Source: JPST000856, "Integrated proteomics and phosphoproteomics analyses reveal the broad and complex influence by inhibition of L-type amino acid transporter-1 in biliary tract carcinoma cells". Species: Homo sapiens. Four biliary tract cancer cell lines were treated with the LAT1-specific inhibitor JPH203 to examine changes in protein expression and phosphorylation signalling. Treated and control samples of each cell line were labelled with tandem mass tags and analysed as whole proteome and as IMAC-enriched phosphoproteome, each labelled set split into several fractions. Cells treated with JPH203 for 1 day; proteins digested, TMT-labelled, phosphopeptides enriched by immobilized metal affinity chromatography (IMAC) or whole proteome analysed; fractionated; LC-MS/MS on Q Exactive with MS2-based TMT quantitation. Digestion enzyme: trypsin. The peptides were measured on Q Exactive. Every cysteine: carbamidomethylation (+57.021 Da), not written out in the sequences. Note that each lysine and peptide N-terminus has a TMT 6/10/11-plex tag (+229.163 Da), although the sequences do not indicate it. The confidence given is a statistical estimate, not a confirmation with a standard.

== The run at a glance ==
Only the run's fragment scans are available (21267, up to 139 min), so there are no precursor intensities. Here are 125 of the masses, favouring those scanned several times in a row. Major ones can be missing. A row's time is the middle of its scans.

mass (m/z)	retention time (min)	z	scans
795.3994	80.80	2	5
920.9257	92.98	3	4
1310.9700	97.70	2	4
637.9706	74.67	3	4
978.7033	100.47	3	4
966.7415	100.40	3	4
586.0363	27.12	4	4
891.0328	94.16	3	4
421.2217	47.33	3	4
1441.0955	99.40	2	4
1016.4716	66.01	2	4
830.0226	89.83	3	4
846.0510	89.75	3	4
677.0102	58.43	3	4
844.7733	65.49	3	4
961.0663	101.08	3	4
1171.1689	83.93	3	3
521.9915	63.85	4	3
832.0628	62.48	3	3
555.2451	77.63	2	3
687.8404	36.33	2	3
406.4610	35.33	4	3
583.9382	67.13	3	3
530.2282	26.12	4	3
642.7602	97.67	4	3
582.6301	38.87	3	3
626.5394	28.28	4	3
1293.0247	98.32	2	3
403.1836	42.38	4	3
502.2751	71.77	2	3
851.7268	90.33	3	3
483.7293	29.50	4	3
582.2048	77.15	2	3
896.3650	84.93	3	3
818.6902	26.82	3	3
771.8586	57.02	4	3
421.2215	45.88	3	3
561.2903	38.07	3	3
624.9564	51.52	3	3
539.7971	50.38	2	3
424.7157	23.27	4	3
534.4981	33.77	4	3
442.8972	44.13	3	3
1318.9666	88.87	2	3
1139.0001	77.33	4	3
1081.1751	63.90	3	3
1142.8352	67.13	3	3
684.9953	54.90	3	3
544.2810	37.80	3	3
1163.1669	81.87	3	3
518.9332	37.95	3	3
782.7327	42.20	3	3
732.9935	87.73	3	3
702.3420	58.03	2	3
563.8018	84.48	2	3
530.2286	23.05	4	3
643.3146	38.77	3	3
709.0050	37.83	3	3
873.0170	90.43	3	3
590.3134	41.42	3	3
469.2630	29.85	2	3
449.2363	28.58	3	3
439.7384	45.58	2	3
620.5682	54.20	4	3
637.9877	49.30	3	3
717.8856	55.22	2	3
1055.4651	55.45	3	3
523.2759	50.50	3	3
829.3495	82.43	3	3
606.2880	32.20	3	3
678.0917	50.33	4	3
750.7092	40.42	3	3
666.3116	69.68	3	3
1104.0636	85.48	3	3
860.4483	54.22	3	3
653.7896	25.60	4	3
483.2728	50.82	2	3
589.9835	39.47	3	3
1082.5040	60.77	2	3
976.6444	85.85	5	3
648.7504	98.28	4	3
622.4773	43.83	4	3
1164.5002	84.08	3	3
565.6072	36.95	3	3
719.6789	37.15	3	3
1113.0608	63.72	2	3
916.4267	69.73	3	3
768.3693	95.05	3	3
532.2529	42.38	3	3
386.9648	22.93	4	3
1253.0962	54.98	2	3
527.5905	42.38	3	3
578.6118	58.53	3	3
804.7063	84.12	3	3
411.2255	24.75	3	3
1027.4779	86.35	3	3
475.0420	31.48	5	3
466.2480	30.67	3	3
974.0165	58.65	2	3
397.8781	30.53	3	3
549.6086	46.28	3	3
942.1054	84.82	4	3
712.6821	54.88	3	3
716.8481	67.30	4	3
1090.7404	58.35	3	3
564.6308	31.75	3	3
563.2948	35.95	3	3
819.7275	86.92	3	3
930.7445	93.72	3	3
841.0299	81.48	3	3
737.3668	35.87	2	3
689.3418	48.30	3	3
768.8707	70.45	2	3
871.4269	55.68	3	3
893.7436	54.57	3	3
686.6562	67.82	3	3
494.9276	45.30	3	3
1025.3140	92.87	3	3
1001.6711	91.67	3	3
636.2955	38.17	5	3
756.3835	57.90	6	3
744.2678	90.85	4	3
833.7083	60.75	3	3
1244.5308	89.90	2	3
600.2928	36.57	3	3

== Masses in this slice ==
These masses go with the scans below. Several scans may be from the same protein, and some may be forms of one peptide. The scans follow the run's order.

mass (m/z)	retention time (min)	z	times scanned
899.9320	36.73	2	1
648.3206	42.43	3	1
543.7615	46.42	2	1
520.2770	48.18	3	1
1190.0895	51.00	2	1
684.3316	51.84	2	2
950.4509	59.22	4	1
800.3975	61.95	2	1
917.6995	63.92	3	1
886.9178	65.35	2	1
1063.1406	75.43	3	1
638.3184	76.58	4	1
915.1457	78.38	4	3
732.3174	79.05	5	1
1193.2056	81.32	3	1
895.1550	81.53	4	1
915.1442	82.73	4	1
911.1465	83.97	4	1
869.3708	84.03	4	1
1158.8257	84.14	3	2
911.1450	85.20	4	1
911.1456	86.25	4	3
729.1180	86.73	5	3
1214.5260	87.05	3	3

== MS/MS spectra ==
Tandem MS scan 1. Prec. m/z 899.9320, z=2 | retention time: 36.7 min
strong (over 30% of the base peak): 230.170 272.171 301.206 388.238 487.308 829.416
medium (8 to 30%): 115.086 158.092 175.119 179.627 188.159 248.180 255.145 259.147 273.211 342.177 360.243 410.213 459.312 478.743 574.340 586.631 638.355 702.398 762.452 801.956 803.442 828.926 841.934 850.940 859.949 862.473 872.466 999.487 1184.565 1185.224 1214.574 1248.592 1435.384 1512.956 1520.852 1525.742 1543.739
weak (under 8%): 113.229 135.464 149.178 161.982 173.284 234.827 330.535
Potential peptides:
* ASVSQTS(ph)PQSASSPR, 98%
Assigned peaks:
175.119 y_1
272.171 y_2
829.416 y_8
301.206 b_1
388.238 b_2
487.308 b_3
574.340 b_4
702.398 b_5
803.442 b_6
158.092 y_1-NH3
255.145 y_2-NH3
342.177 y_3-NH3
999.487 y_10-H3PO4
1214.574 y_12-H3PO4
872.466 b_7-H3PO4
273.211 a_1
360.243 a_2
459.312 a_3
850.940 prec-H3PO4++
230.170 cleaved tag

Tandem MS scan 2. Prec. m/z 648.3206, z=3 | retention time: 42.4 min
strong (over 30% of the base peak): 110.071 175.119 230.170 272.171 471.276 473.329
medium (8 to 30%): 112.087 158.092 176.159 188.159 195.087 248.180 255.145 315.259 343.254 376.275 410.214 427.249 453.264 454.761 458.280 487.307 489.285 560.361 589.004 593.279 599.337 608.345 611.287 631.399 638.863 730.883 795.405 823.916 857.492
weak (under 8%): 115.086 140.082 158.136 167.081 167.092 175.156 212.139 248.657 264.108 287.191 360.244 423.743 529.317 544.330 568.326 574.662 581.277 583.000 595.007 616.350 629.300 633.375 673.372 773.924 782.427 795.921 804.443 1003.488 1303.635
Potential peptides:
* GTT(ph)PPRS(ph)PEASPK, 90%
* GT(ph)TPPRS(ph)PEASPK, 10%
These differ only in where the modification sits.
Assigned peaks (top candidate):
376.275 y_1
473.329 y_2
560.361 y_3
631.399 y_4
857.492 y_6
287.191 b_1
272.171 y_3-NH3++
638.863 y_10-H3PO4++
471.276 b_3-H3PO4
568.326 b_4-H3PO4
360.244 a_2
112.087 immonium R-NH3
230.170 cleaved tag

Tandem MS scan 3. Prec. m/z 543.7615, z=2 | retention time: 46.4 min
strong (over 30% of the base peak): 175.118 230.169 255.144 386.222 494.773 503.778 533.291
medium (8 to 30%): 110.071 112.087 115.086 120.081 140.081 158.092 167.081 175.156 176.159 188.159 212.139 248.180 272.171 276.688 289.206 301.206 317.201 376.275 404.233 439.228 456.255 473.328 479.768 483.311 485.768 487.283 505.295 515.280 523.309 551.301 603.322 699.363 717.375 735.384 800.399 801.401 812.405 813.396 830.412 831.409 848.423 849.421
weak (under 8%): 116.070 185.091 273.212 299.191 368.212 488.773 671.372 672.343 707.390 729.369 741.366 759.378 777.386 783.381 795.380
Potential peptides:
* SS(ph)FPSPR, 95%
Assigned peaks:
175.118 y_1
272.171 y_2
456.255 y_4
603.322 y_5
317.201 b_1
158.092 y_1-NH3
255.144 y_2-NH3
439.228 y_4-NH3
672.343 y_6-H3PO4
386.222 b_2-H3PO4
533.291 b_3-H3PO4
717.375 b_5-H3PO4
289.206 a_1
494.773 prec-H3PO4++
112.087 immonium R-NH3
120.081 immonium F
230.169 cleaved tag

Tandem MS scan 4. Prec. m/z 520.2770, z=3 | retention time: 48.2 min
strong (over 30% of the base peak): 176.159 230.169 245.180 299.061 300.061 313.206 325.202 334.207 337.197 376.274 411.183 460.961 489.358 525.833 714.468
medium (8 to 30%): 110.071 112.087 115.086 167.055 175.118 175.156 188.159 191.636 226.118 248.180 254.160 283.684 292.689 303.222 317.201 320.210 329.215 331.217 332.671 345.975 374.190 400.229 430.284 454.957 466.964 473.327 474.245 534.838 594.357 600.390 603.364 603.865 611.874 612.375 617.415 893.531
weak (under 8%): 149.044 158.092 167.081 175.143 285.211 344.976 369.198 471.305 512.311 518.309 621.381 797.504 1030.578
Potential peptides:
* T(ph)PRT(ph)PQLK, 99%
Assigned peaks:
376.274 y_1
489.358 y_2
245.180 y_2++
617.415 y_3
714.468 y_4
411.183 b_1
332.671 b_3++
600.390 y_3-NH3
797.504 y_5-H3PO4
525.833 y_7-H3PO4++
283.684 b_3-H3PO4++
374.190 b_4-H3PO4++
112.087 immonium R-NH3
230.169 cleaved tag

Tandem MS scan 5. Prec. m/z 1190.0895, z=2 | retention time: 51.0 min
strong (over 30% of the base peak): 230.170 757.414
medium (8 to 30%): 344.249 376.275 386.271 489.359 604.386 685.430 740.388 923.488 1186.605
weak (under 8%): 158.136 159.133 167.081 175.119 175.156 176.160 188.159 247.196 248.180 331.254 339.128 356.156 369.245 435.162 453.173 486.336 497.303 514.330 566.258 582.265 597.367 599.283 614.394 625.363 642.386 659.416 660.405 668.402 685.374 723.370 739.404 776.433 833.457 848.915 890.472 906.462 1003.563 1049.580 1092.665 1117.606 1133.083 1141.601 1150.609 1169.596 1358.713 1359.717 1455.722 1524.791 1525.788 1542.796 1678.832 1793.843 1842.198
Potential peptides:
* RQQDPS(ph)PGSNLGGGDDLK, 98%
Assigned peaks:
376.275 y_1
489.359 y_2
604.386 y_3
776.433 y_5
833.457 y_6
890.472 y_7
1003.563 y_8
1117.606 y_9
1358.713 y_12
386.271 b_1
514.330 b_2
642.386 b_3
757.414 b_4
1524.791 y_14-H3PO4
497.303 b_2-NH3
625.363 b_3-NH3
739.404 b_4-H2O
740.388 b_4-NH3
923.488 b_6-H3PO4
486.336 a_2
614.394 a_3
356.156 internal PGSN
230.170 cleaved tag
1359.717 y_12 M+1
1525.788 y_14-H3PO4 M+1

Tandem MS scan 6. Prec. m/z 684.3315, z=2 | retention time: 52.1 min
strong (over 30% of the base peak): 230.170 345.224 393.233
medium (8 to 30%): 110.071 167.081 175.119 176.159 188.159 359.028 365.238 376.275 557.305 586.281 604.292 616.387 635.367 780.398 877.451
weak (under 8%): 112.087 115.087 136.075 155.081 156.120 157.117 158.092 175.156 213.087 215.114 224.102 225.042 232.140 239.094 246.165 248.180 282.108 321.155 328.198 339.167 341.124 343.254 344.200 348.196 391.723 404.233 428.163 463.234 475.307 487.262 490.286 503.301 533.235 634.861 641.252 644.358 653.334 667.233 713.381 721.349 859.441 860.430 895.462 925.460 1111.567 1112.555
Potential peptides:
* YPPGS(ph)PDLGR, 99%
Assigned peaks:
175.119 y_1
232.140 y_2
345.224 y_3
557.305 y_5
393.233 b_1
490.286 b_2
644.358 b_4
158.092 y_1-NH3
215.114 y_2-NH3
328.198 y_3-NH3
780.398 y_8-H3PO4
877.451 y_9-H3PO4
713.381 b_5-H3PO4
925.460 b_7-H3PO4
365.238 a_1
112.087 immonium R-NH3
136.075 immonium Y
230.170 cleaved tag

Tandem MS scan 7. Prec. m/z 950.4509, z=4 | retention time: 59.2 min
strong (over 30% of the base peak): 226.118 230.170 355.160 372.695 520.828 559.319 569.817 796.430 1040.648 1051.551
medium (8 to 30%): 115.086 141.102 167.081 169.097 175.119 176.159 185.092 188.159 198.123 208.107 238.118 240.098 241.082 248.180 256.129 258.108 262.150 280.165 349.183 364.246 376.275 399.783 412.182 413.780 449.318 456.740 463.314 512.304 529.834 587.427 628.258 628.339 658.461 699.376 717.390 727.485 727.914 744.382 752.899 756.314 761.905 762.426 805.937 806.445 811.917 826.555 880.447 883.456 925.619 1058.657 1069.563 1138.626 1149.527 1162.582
Potential peptides:
* KAS(ph)VVDPSTESSPAPQEGSEQPASPAS(ph)PLSSR, 99%
Assigned peaks:
175.119 y_1
262.150 y_2
349.183 y_3
559.319 y_5
280.165 y_5++
1149.527 y_11
587.427 b_1
658.461 b_2
512.304 b_5++
1138.626 b_6
569.817 b_6++
628.339 y_6-H3PO4
699.376 y_7-H3PO4
796.430 y_8-H3PO4
883.456 y_9-H3PO4
1051.551 y_11-H3PO4
727.485 b_3-H3PO4
364.246 b_3-H3PO4++
826.555 b_4-H3PO4
413.780 b_4-H3PO4++
925.619 b_5-H3PO4
463.314 b_5-H3PO4++
1040.648 b_6-H3PO4
520.828 b_6-H3PO4++
727.914 b_10-H3PO4++
141.102 internal PA-CO
167.081 internal PS-H2O
169.097 internal PA
185.092 internal PS
198.123 internal PQ-CO
226.118 internal PQ
238.118 internal SPA-H2O
240.098 internal QE-H2O
256.129 internal SPA
258.108 internal QE
355.160 internal PQE
412.182 internal PQEG
628.258 internal PQEGSE
230.170 cleaved tag

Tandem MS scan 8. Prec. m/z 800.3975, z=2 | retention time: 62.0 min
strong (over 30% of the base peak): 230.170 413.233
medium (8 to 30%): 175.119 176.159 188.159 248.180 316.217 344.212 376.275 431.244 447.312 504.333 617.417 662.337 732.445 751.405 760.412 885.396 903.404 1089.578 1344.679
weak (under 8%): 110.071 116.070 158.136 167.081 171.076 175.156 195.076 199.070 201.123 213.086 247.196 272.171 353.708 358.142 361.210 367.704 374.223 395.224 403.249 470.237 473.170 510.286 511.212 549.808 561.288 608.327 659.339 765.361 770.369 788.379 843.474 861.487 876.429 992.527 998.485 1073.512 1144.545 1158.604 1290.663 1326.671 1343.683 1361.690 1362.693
Potential peptides:
* NS(ph)PMEDLGAK, 99%
Assigned peaks:
376.275 y_1
447.312 y_2
504.333 y_3
617.417 y_4
732.445 y_5
861.487 y_6
431.244 y_6++
992.527 y_7
1089.578 y_8
344.212 b_1
511.212 b_2
843.474 y_6-H2O
1158.604 y_9-H3PO4
413.233 b_2-H3PO4
510.286 b_3-H3PO4
770.369 b_5-H3PO4
885.396 b_6-H3PO4
998.485 b_7-H3PO4
316.217 a_1
751.405 prec-H3PO4++
358.142 internal PME
473.170 internal PMED
230.170 cleaved tag

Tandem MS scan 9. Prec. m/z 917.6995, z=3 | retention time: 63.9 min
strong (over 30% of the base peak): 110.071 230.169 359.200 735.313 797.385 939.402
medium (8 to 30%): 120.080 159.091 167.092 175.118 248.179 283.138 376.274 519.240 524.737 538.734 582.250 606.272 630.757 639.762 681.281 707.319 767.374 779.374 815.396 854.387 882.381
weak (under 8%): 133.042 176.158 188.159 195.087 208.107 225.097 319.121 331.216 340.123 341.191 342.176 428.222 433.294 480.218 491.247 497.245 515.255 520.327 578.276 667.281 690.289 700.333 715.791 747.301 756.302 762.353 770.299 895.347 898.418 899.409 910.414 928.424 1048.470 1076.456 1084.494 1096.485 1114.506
Potential peptides:
* ECSEFGHSDTCWMPGQSS(ph)PSR, 95%
Assigned peaks:
175.118 y_1
359.200 y_3
519.240 b_2
606.272 b_3
735.313 b_4
882.381 b_5
939.402 b_6
1076.456 b_7
538.734 b_7++
582.250 b_8++
639.762 b_9++
690.289 b_10++
770.299 b_11++
341.191 y_3-H2O
342.176 y_3-NH3
428.222 y_4-H3PO4
515.255 y_5-H3PO4
700.333 y_7-H3PO4
797.385 y_8-H3PO4
928.424 y_9-H3PO4
1114.506 y_10-H3PO4
630.757 b_9-H2O++
681.281 b_10-H2O++
331.216 a_1
491.247 a_2
578.276 a_3
707.319 a_4
854.387 a_5
1048.470 a_7
167.092 internal GH-CO
195.087 internal GH
225.097 internal HS
283.138 internal PGQ
340.123 internal HSD
110.071 immonium H
120.080 immonium F
133.042 immonium C(cam)
159.091 immonium W
230.169 cleaved tag

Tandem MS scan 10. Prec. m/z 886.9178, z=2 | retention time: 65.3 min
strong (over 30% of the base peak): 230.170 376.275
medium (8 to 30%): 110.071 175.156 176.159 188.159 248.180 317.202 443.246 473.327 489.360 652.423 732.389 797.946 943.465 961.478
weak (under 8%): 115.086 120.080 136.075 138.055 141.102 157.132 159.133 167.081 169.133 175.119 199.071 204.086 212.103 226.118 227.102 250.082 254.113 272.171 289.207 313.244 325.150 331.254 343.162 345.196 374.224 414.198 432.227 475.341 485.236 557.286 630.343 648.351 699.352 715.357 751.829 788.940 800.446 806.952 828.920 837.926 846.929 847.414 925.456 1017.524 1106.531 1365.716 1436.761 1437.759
Potential peptides:
* SGS(ph)NTGLDY(ph)IK, 95%
Assigned peaks:
376.275 y_1
489.360 y_2
732.389 y_3
847.414 y_4
1017.524 y_6
317.202 b_1
374.224 b_2
443.246 b_3-H3PO4
557.286 b_4-H3PO4
715.357 b_6-H3PO4
943.465 b_8-H3PO4
289.207 a_1
837.926 prec-H3PO4++
136.075 immonium Y
230.170 cleaved tag

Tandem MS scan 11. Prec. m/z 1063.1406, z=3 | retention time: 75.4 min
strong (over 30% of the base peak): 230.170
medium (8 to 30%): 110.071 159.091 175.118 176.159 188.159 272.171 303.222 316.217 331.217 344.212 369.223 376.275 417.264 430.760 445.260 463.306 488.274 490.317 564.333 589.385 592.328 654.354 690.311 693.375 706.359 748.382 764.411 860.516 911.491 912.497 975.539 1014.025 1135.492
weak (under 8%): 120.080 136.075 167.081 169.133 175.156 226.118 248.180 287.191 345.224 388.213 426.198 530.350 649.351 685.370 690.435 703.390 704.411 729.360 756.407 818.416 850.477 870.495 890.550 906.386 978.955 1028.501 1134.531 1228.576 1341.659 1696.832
Potential peptides:
* NTFTAWS(ph)DEESDYEIDDRDVNK, 75%
* NTFTAWSDEES(ph)DYEIDDRDVNK, 20%
These differ only in where the modification sits.
Assigned peaks (top candidate):
376.275 y_1
490.317 y_2
589.385 y_3
704.411 y_4
860.516 y_5
430.760 y_5++
975.539 y_6
488.274 y_6++
748.382 y_10++
344.212 b_1
445.260 b_2
592.328 b_3
693.375 b_4
764.411 b_5
1134.531 b_8-H3PO4
316.217 a_1
417.264 a_2
564.333 a_3
120.080 immonium F
136.075 immonium Y
159.091 immonium W
230.170 cleaved tag

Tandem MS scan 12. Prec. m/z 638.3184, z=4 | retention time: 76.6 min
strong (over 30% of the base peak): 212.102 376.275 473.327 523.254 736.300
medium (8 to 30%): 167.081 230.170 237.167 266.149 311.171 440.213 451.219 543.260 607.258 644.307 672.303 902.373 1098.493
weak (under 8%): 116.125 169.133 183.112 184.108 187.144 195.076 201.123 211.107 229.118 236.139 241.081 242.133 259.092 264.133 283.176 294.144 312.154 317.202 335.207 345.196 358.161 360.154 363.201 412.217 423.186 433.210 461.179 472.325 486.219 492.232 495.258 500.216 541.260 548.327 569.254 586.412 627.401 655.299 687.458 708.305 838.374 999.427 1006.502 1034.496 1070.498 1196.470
Potential peptides:
* DM(ox)DEPS(ph)PVPNVEEVTLPK, 99%
Assigned peaks:
376.275 y_1
473.327 y_2
237.167 y_2++
586.412 y_3
687.458 y_4
345.196 b_1
492.232 b_2
607.258 b_3
736.300 b_4
1196.470 b_8
543.260 b_3-CH4SO
672.303 b_4-CH4SO
902.373 b_6-H3PO4
999.427 b_7-H3PO4
1098.493 b_8-H3PO4
317.202 a_1
708.305 a_4
311.171 internal VPN
358.161 internal VEE
440.213 internal PNVE
461.179 internal PS(ph)PV
569.254 internal PNVEE
230.170 cleaved tag

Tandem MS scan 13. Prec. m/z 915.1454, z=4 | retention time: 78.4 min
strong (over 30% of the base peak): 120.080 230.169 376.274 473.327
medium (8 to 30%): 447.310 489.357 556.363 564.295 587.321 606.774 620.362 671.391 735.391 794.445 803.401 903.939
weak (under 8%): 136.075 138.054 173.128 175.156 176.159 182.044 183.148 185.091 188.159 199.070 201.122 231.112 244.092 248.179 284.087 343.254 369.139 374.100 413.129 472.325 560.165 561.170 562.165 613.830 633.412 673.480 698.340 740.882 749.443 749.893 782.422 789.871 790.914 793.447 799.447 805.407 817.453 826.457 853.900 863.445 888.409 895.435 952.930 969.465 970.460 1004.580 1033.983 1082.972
Potential peptides:
* LEDSEVRS(ph)VAS(ph)NQSEMEFS(ph)SLQDM(ox)PK, 25%
* LEDSEVRS(ph)VAS(ph)NQS(ph)EMEFSSLQDM(ox)PK, 20%
* LEDSEVRS(ph)VAS(ph)NQSEMEFSS(ph)LQDM(ox)PK, 20%
* LEDS(ph)EVRSVAS(ph)NQSEMEFS(ph)SLQDM(ox)PK, 10%
These differ only in where the modification sits.
Assigned peaks (top candidate):
376.274 y_1
473.327 y_2
620.362 y_3
735.391 y_4
863.445 y_5
343.254 b_1
587.321 b_3
803.401 b_5
698.340 b_10++
556.363 y_3-CH4SO
671.391 y_4-CH4SO
799.447 y_5-CH4SO
606.774 y_8-H2O++
564.295 b_8-H3PO4++
613.830 b_9-H3PO4++
789.871 b_12-H3PO4++
853.900 b_13-H3PO4++
173.128 internal SL-CO
201.122 internal SL
244.092 internal QD
120.080 immonium F
230.169 cleaved tag

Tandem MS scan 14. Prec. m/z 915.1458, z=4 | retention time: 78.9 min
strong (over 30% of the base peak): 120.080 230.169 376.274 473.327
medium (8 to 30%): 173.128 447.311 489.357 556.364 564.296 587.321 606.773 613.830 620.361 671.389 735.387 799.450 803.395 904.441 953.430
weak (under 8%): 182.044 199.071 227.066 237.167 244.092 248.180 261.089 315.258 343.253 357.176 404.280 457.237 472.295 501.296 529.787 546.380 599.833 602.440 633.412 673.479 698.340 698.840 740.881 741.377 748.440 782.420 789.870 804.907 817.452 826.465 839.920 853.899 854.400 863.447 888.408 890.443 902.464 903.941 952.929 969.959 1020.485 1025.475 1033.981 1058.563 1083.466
Potential peptides:
* LEDSEVRS(ph)VAS(ph)NQSEMEFS(ph)SLQDM(ox)PK, 35%
* LEDSEVRS(ph)VAS(ph)NQS(ph)EMEFSSLQDM(ox)PK, 30%
* LEDSEVRS(ph)VAS(ph)NQSEMEFSS(ph)LQDM(ox)PK, 30%
These differ only in where the modification sits.
Assigned peaks (top candidate):
376.274 y_1
473.327 y_2
237.167 y_2++
620.361 y_3
735.387 y_4
863.447 y_5
343.253 b_1
472.295 b_2
587.321 b_3
803.395 b_5
902.464 b_6
1058.563 b_7
529.787 b_7++
698.340 b_10++
556.364 y_3-CH4SO
671.389 y_4-CH4SO
799.450 y_5-CH4SO
606.773 y_8-H2O++
564.296 b_8-H3PO4++
613.830 b_9-H3PO4++
789.870 b_12-H3PO4++
853.899 b_13-H3PO4++
315.258 a_1
244.092 internal QD
261.089 internal EM
357.176 internal LQD
120.080 immonium F
230.169 cleaved tag
698.840 b_10++ M+1
854.400 b_13-H3PO4++ M+1

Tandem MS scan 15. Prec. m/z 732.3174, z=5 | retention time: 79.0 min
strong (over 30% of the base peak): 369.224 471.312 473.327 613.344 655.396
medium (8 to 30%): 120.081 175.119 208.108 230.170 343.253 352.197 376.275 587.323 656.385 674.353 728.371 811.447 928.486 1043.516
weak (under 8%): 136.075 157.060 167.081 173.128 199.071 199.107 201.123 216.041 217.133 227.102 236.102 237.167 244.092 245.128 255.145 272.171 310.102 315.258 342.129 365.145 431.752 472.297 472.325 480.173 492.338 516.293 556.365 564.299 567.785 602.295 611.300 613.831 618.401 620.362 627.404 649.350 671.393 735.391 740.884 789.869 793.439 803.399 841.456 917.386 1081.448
Potential peptides:
* LEDSEVRS(ph)VAS(ph)NQSEMEFSS(ph)LQDM(ox)PK, 30%
* LEDSEVRS(ph)VAS(ph)NQSEMEFS(ph)SLQDM(ox)PK, 30%
* LEDSEVRS(ph)VAS(ph)NQS(ph)EMEFSSLQDM(ox)PK, 25%
These differ only in where the modification sits.
Assigned peaks (top candidate):
376.275 y_1
473.327 y_2
237.167 y_2++
620.362 y_3
735.391 y_4
343.253 b_1
472.297 b_2
587.323 b_3
674.353 b_4
803.399 b_5
556.365 y_3-CH4SO
671.393 y_4-CH4SO
564.299 b_8-H3PO4++
613.831 b_9-H3PO4++
649.350 b_10-H3PO4++
789.869 b_12-H3PO4++
315.258 a_1
120.081 immonium F
230.170 cleaved tag

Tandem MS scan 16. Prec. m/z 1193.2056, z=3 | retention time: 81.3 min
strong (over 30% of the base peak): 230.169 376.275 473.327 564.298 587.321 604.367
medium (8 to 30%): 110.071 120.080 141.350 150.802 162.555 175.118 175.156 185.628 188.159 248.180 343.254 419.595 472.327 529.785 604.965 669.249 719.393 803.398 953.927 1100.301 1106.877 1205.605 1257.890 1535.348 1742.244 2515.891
Potential peptides:
* LEDSEVRS(ph)VASNQSEM(ox)EFSS(ph)LQDMPK, 25%
* LEDSEVRS(ph)VASNQSEM(ox)EFS(ph)SLQDMPK, 20%
* LEDSEVRS(ph)VASNQS(ph)EM(ox)EFSSLQDMPK, 15%
* LEDSEVRS(ph)VAS(ph)NQSEM(ox)EFSSLQDMPK, 10%
These differ only in where the modification sits.
Assigned peaks (top candidate):
376.275 y_1
473.327 y_2
604.367 y_3
719.393 y_4
343.254 b_1
587.321 b_3
803.398 b_5
529.785 b_7++
564.298 b_8-H3PO4++
120.080 immonium F
230.169 cleaved tag

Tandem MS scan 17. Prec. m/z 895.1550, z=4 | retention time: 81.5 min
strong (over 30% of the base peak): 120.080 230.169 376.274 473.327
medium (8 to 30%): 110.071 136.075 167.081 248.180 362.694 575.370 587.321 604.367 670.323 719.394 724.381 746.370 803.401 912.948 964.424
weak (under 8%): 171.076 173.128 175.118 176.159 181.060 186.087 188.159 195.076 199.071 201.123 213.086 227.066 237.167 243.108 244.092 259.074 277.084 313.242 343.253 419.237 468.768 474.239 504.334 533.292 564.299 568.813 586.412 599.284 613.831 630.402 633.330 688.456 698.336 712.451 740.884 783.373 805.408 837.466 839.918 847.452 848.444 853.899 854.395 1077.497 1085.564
Potential peptides:
* LEDSEVRS(ph)VAS(ph)NQSEM(ox)EFSSLQDMPK, 55%
* LEDS(ph)EVRSVAS(ph)NQSEM(ox)EFSSLQDMPK, 15%
* LEDSEVRS(ph)VASNQS(ph)EM(ox)EFSSLQDMPK, 5%
These differ only in where the modification sits.
Assigned peaks (top candidate):
376.274 y_1
473.327 y_2
237.167 y_2++
604.367 y_3
719.394 y_4
847.452 y_5
343.253 b_1
587.321 b_3
803.401 b_5
698.336 b_10++
564.299 b_8-H3PO4++
613.831 b_9-H3PO4++
853.899 b_13-H3PO4++
173.128 internal SL-CO
201.123 internal SL
243.108 internal NQ
244.092 internal QD
259.074 internal EM(ox)-H2O
277.084 internal EM(ox)
120.080 immonium F
230.169 cleaved tag
854.395 b_13-H3PO4++ M+1

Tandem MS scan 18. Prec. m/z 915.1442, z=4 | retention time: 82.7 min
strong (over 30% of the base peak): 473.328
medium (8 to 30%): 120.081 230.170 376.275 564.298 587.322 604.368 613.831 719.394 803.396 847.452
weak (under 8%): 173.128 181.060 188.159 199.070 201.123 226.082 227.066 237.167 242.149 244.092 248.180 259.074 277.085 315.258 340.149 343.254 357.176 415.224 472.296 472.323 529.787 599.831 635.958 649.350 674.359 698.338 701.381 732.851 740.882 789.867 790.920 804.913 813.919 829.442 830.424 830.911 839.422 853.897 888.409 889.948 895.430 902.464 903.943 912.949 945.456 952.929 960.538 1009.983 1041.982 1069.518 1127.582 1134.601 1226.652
Potential peptides:
* LEDSEVRS(ph)VAS(ph)NQS(ph)EM(ox)EFSSLQDMPK, 85%
* LEDSEVRS(ph)VAS(ph)NQSEM(ox)EFS(ph)SLQDMPK, 10%
* LEDSEVRS(ph)VAS(ph)NQSEM(ox)EFSS(ph)LQDMPK, 5%
These differ only in where the modification sits.
Assigned peaks (top candidate):
376.275 y_1
473.328 y_2
237.167 y_2++
604.368 y_3
719.394 y_4
847.452 y_5
960.538 y_6
1134.601 y_8
343.254 b_1
472.296 b_2
587.322 b_3
674.359 b_4
803.396 b_5
902.464 b_6
529.787 b_7++
698.338 b_10++
701.381 y_4-H2O
829.442 y_5-H2O
830.424 y_5-NH3
415.224 y_5-H2O++
1127.582 b_8-H3PO4
564.298 b_8-H3PO4++
1226.652 b_9-H3PO4
613.831 b_9-H3PO4++
649.350 b_10-H3PO4++
732.851 b_11-H3PO4++
789.867 b_12-H3PO4++
853.897 b_13-H3PO4++
315.258 a_1
173.128 internal SL-CO
201.123 internal SL
242.149 internal LQ
244.092 internal QD
259.074 internal EM(ox)-H2O
277.085 internal EM(ox)
357.176 internal LQD
120.081 immonium F
230.170 cleaved tag

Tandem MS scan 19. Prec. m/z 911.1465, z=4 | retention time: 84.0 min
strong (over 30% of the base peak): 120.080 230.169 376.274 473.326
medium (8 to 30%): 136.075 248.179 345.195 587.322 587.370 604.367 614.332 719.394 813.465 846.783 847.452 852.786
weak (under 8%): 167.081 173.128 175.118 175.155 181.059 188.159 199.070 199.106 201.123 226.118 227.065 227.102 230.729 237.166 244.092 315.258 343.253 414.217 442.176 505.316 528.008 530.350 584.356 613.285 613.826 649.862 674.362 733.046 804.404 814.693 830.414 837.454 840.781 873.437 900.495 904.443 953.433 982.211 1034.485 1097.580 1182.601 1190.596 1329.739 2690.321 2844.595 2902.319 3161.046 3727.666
Potential peptides:
* LEDSEVRS(ph)VAS(ph)NQS(ph)EMEFSSLQDMPK, 15%
* LEDSEVRS(ph)VAS(ph)NQSEMEFS(ph)SLQDMPK, 10%
* LEDSEVRS(ph)VASNQS(ph)EMEFS(ph)SLQDMPK, 10%
* LEDSEVRS(ph)VAS(ph)NQSEMEFSS(ph)LQDMPK, 10%
These differ only in where the modification sits.
Assigned peaks (top candidate):
376.274 y_1
473.326 y_2
237.166 y_2++
604.367 y_3
719.394 y_4
847.452 y_5
343.253 b_1
587.322 b_3
613.285 b_8++
613.826 b_9-H3PO4++
315.258 a_1
173.128 internal SL-CO
201.123 internal SL
244.092 internal QD
120.080 immonium F
230.169 cleaved tag

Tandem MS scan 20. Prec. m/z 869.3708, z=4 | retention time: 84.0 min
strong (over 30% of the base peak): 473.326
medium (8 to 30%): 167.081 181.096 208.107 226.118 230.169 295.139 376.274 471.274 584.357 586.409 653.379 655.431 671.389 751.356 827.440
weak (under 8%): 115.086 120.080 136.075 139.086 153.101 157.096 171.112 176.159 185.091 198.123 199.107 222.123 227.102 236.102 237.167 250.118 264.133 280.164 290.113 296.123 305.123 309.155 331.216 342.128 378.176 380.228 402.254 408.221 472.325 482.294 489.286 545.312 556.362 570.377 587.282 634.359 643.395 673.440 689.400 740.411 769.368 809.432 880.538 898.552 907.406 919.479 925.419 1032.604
Potential peptides:
* TASISS(ph)S(ph)PS(ph)EGT(ph)PTVGSYGCTPQSLPK, 20%
* TASISS(ph)S(ph)PS(ph)EGTPTVGSYGCT(ph)PQSLPK, 15%
* TASIS(ph)SS(ph)PS(ph)EGT(ph)PTVGSYGCTPQSLPK, 10%
* TASIS(ph)SS(ph)PS(ph)EGTPTVGSYGCT(ph)PQSLPK, 10%
These differ only in where the modification sits.
Assigned peaks (top candidate):
376.274 y_1
473.326 y_2
237.167 y_2++
586.409 y_3
673.440 y_4
898.552 y_6
331.216 b_1
402.254 b_2
489.286 b_3
689.400 b_5
655.431 y_4-H2O
880.538 y_6-H2O
471.274 b_3-H2O
584.357 b_4-H2O
671.389 b_5-H2O
925.419 b_7-H3PO4
157.096 internal VG
171.112 internal PT-CO
181.096 internal PT-H2O
198.123 internal PQ-CO
199.107 internal PT
226.118 internal PQ
136.075 immonium Y
230.169 cleaved tag

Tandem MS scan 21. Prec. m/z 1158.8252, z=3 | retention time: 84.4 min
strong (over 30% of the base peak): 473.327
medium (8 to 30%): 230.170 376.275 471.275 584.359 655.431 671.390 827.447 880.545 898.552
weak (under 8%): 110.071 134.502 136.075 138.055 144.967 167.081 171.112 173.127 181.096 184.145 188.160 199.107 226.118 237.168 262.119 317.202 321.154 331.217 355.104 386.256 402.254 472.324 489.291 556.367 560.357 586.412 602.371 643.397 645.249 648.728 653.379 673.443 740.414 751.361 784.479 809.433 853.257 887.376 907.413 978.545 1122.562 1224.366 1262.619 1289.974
Potential peptides:
* TASIS(ph)S(ph)S(ph)PSEGTPTVGSYGCT(ph)PQSLPK, 40%
* TASIS(ph)SS(ph)PS(ph)EGTPTVGSYGCT(ph)PQSLPK, 10%
* TASIS(ph)S(ph)S(ph)PSEGT(ph)PTVGSYGCTPQSLPK, 5%
* TASIS(ph)S(ph)S(ph)PSEGTPTVGS(ph)YGCTPQSLPK, 5%
These differ only in where the modification sits.
Assigned peaks (top candidate):
376.275 y_1
473.327 y_2
237.168 y_2++
586.412 y_3
673.443 y_4
898.552 y_6
331.217 b_1
402.254 b_2
489.291 b_3
602.371 b_4
655.431 y_4-H2O
784.479 y_5-NH3
880.545 y_6-H2O
471.275 b_3-H2O
584.359 b_4-H2O
671.390 b_5-H3PO4
751.361 b_5-H2O
171.112 internal TP-CO
181.096 internal TP-H2O
199.107 internal TP
226.118 internal PQ
136.075 immonium Y
230.170 cleaved tag

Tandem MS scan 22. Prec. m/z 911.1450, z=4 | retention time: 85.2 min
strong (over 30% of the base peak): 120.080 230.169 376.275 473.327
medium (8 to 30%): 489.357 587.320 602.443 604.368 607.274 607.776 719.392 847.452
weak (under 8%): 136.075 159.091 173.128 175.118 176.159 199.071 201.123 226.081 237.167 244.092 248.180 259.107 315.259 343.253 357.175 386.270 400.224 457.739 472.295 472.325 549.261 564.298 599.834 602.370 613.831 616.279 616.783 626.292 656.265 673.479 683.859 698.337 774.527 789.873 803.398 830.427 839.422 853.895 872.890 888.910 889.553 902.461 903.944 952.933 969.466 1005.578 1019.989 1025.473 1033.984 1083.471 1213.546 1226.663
Potential peptides:
* LEDSEVRS(ph)VAS(ph)NQSEMEFS(ph)SLQDMPK, 35%
* LEDSEVRS(ph)VAS(ph)NQSEMEFSS(ph)LQDMPK, 30%
* LEDSEVRS(ph)VAS(ph)NQS(ph)EMEFSSLQDMPK, 30%
These differ only in where the modification sits.
Assigned peaks (top candidate):
376.275 y_1
473.327 y_2
237.167 y_2++
604.368 y_3
719.392 y_4
847.452 y_5
343.253 b_1
472.295 b_2
587.320 b_3
803.398 b_5
902.461 b_6
698.337 b_10++
830.427 y_5-NH3
564.298 b_8-H3PO4++
1226.663 b_9-H3PO4
613.831 b_9-H3PO4++
789.873 b_12-H3PO4++
853.895 b_13-H3PO4++
315.259 a_1
173.128 internal SL-CO
201.123 internal SL
244.092 internal QD
357.175 internal LQD
120.080 immonium F
230.169 cleaved tag

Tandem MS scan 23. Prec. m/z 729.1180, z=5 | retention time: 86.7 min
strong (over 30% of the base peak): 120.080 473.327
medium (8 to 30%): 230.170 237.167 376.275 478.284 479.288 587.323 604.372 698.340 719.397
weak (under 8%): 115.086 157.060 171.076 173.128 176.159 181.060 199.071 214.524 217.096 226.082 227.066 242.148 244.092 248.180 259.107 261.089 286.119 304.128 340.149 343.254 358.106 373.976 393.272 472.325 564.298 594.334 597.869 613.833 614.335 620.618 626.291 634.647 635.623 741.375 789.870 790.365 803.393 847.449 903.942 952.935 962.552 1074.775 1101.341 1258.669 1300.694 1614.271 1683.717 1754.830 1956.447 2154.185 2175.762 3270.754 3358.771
Potential peptides:
* LEDSEVRS(ph)VAS(ph)NQSEMEFS(ph)SLQDMPK, 25%
* LEDSEVRS(ph)VAS(ph)NQSEMEFSS(ph)LQDMPK, 25%
* LEDSEVRS(ph)VAS(ph)NQS(ph)EMEFSSLQDMPK, 25%
These differ only in where the modification sits.
Assigned peaks (top candidate):
376.275 y_1
473.327 y_2
237.167 y_2++
604.372 y_3
719.397 y_4
847.449 y_5
343.254 b_1
587.323 b_3
803.393 b_5
698.340 b_10++
564.298 b_8-H3PO4++
613.833 b_9-H3PO4++
789.870 b_12-H3PO4++
242.148 internal LQ
244.092 internal QD
261.089 internal EM
120.080 immonium F
230.170 cleaved tag
614.335 b_9-H3PO4++ M+1

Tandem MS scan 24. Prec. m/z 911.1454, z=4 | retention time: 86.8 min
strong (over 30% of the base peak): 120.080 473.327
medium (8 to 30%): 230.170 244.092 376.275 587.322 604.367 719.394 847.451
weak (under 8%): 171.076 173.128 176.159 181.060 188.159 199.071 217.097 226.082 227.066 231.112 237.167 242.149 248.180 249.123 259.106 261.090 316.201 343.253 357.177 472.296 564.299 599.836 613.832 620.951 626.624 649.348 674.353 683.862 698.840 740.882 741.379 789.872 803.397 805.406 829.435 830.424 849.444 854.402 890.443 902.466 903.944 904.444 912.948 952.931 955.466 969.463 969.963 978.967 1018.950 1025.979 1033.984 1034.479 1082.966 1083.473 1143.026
Potential peptides:
* LEDSEVRS(ph)VAS(ph)NQSEMEFS(ph)SLQDMPK, 30%
* LEDSEVRS(ph)VAS(ph)NQS(ph)EMEFSSLQDMPK, 30%
* LEDSEVRS(ph)VAS(ph)NQSEMEFSS(ph)LQDMPK, 20%
* LEDSEVRS(ph)VASNQS(ph)EMEFS(ph)SLQDMPK, 5%
These differ only in where the modification sits.
Assigned peaks (top candidate):
376.275 y_1
473.327 y_2
237.167 y_2++
604.367 y_3
719.394 y_4
847.451 y_5
343.253 b_1
472.296 b_2
587.322 b_3
674.353 b_4
803.397 b_5
902.466 b_6
829.435 y_5-H2O
830.424 y_5-NH3
564.299 b_8-H3PO4++
613.832 b_9-H3PO4++
649.348 b_10-H3PO4++
789.872 b_12-H3PO4++
242.149 internal LQ
244.092 internal QD
261.090 internal EM
357.177 internal LQD
120.080 immonium F
230.170 cleaved tag

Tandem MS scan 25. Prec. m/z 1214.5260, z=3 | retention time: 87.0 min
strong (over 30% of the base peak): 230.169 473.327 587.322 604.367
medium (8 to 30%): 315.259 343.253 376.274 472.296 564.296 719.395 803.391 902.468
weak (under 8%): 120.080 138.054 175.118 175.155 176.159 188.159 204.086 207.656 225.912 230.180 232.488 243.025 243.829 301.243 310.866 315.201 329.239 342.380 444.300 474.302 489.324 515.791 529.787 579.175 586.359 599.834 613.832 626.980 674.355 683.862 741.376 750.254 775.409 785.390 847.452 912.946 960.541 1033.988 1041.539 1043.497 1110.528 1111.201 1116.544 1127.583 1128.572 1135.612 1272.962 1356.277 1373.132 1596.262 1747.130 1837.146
Potential peptides:
* LEDSEVRS(ph)VASNQSEMEFS(ph)S(ph)LQDMPK, 25%
* LEDSEVRS(ph)VAS(ph)NQSEMEFSS(ph)LQDMPK, 20%
* LEDSEVRS(ph)VASNQS(ph)EMEFSS(ph)LQDMPK, 20%
* LEDSEVRS(ph)VAS(ph)NQSEMEFS(ph)SLQDMPK, 15%
These differ only in where the modification sits.
Assigned peaks (top candidate):
376.274 y_1
473.327 y_2
604.367 y_3
719.395 y_4
847.452 y_5
960.541 y_6
343.253 b_1
472.296 b_2
587.322 b_3
674.355 b_4
803.391 b_5
902.468 b_6
529.787 b_7++
586.359 y_3-H2O
785.390 b_5-H2O
1041.539 b_7-NH3
1127.583 b_8-H3PO4
564.296 b_8-H3PO4++
613.832 b_9-H3PO4++
315.259 a_1
444.300 a_2
120.080 immonium F
230.169 cleaved tag

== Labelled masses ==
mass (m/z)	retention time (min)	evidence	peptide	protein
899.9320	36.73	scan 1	ASVSQTS(ph)PQSASSPR	RB1CC1
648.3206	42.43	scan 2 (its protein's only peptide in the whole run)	GTT(ph)PPRS(ph)PEASPK (site uncertain)	JPH1 (rests on one peptide)
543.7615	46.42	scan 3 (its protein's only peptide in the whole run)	SS(ph)FPSPR	RNF217 (rests on one peptide)
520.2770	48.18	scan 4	T(ph)PRT(ph)PQLK	LARP1
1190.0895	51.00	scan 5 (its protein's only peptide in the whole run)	RQQDPS(ph)PGSNLGGGDDLK	CBFB (rests on one peptide)
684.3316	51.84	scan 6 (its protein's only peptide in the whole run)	YPPGS(ph)PDLGR	PCDH1 (or a close relative) (rests on one peptide)
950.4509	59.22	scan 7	KAS(ph)VVDPSTESSPAPQEGSEQPASPAS(ph)PLSSR	TBC1D9B
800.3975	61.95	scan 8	NS(ph)PMEDLGAK	TBC1D9B
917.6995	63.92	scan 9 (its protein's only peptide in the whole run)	ECSEFGHSDTCWMPGQSS(ph)PSR	PCDH1 (rests on one peptide)
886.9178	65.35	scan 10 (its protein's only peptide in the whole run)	SGS(ph)NTGLDY(ph)IK	HRH1 (rests on one peptide)
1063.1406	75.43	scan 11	NTFTAWS(ph)DEESDYEIDDRDVNK (site uncertain)	LARP1
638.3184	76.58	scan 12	DM(ox)DEPS(ph)PVPNVEEVTLPK	SMARCC2
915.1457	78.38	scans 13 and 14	LEDSEVRS(ph)VAS(ph)NQSEMEFS(ph)SLQDM(ox)PK (site uncertain)	CCAR2
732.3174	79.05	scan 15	LEDSEVRS(ph)VAS(ph)NQSEMEFSS(ph)LQDM(ox)PK (site uncertain)	CCAR2
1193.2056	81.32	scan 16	LEDSEVRS(ph)VASNQSEM(ox)EFSS(ph)LQDMPK (only a guess)	CCAR2, if the peptide is right
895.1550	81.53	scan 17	LEDSEVRS(ph)VAS(ph)NQSEM(ox)EFSSLQDMPK (uncertain)	CCAR2, if the peptide is right
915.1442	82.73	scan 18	LEDSEVRS(ph)VAS(ph)NQS(ph)EM(ox)EFSSLQDMPK (site uncertain)	CCAR2
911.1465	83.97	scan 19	LEDSEVRS(ph)VAS(ph)NQS(ph)EMEFSSLQDMPK (only a guess)	CCAR2, if the peptide is right
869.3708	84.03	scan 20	TASISS(ph)S(ph)PS(ph)EGT(ph)PTVGSYGCTPQSLPK (only a guess)	LARP1, if the peptide is right
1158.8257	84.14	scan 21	TASIS(ph)S(ph)S(ph)PSEGTPTVGSYGCT(ph)PQSLPK (only a guess)	LARP1, if the peptide is right
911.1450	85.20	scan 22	LEDSEVRS(ph)VAS(ph)NQSEMEFS(ph)SLQDMPK (site uncertain)	CCAR2
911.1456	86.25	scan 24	LEDSEVRS(ph)VAS(ph)NQSEMEFS(ph)SLQDMPK (site uncertain)	CCAR2
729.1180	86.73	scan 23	LEDSEVRS(ph)VAS(ph)NQSEMEFS(ph)SLQDMPK (only a guess)	CCAR2, if the peptide is right
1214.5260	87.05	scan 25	LEDSEVRS(ph)VASNQSEMEFS(ph)S(ph)LQDMPK (only a guess)	CCAR2, if the peptide is right

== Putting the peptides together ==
- Scans 4 and 11: 2 peptides of La-related protein 1 (LARP1, Q6PKG0). These scans cover residues 621-642 and 785-792 of its 1096 residues. Scans 20 and 21 may belong here too.
- Scans 6 and 9: 2 peptides of Isoform 2 of Protocadherin-1 (PCDH1, Q08174-2). These scans cover residues 958-967 and 1123-1143 of its 1237 residues. 1 of the peptides could also come from a close relative.
- Scans 7 and 8: 2 peptides of TBC1 domain family member 9B (TBC1D9B, Q66K14). These scans cover residues 409-440 and 462-471 of its 1250 residues.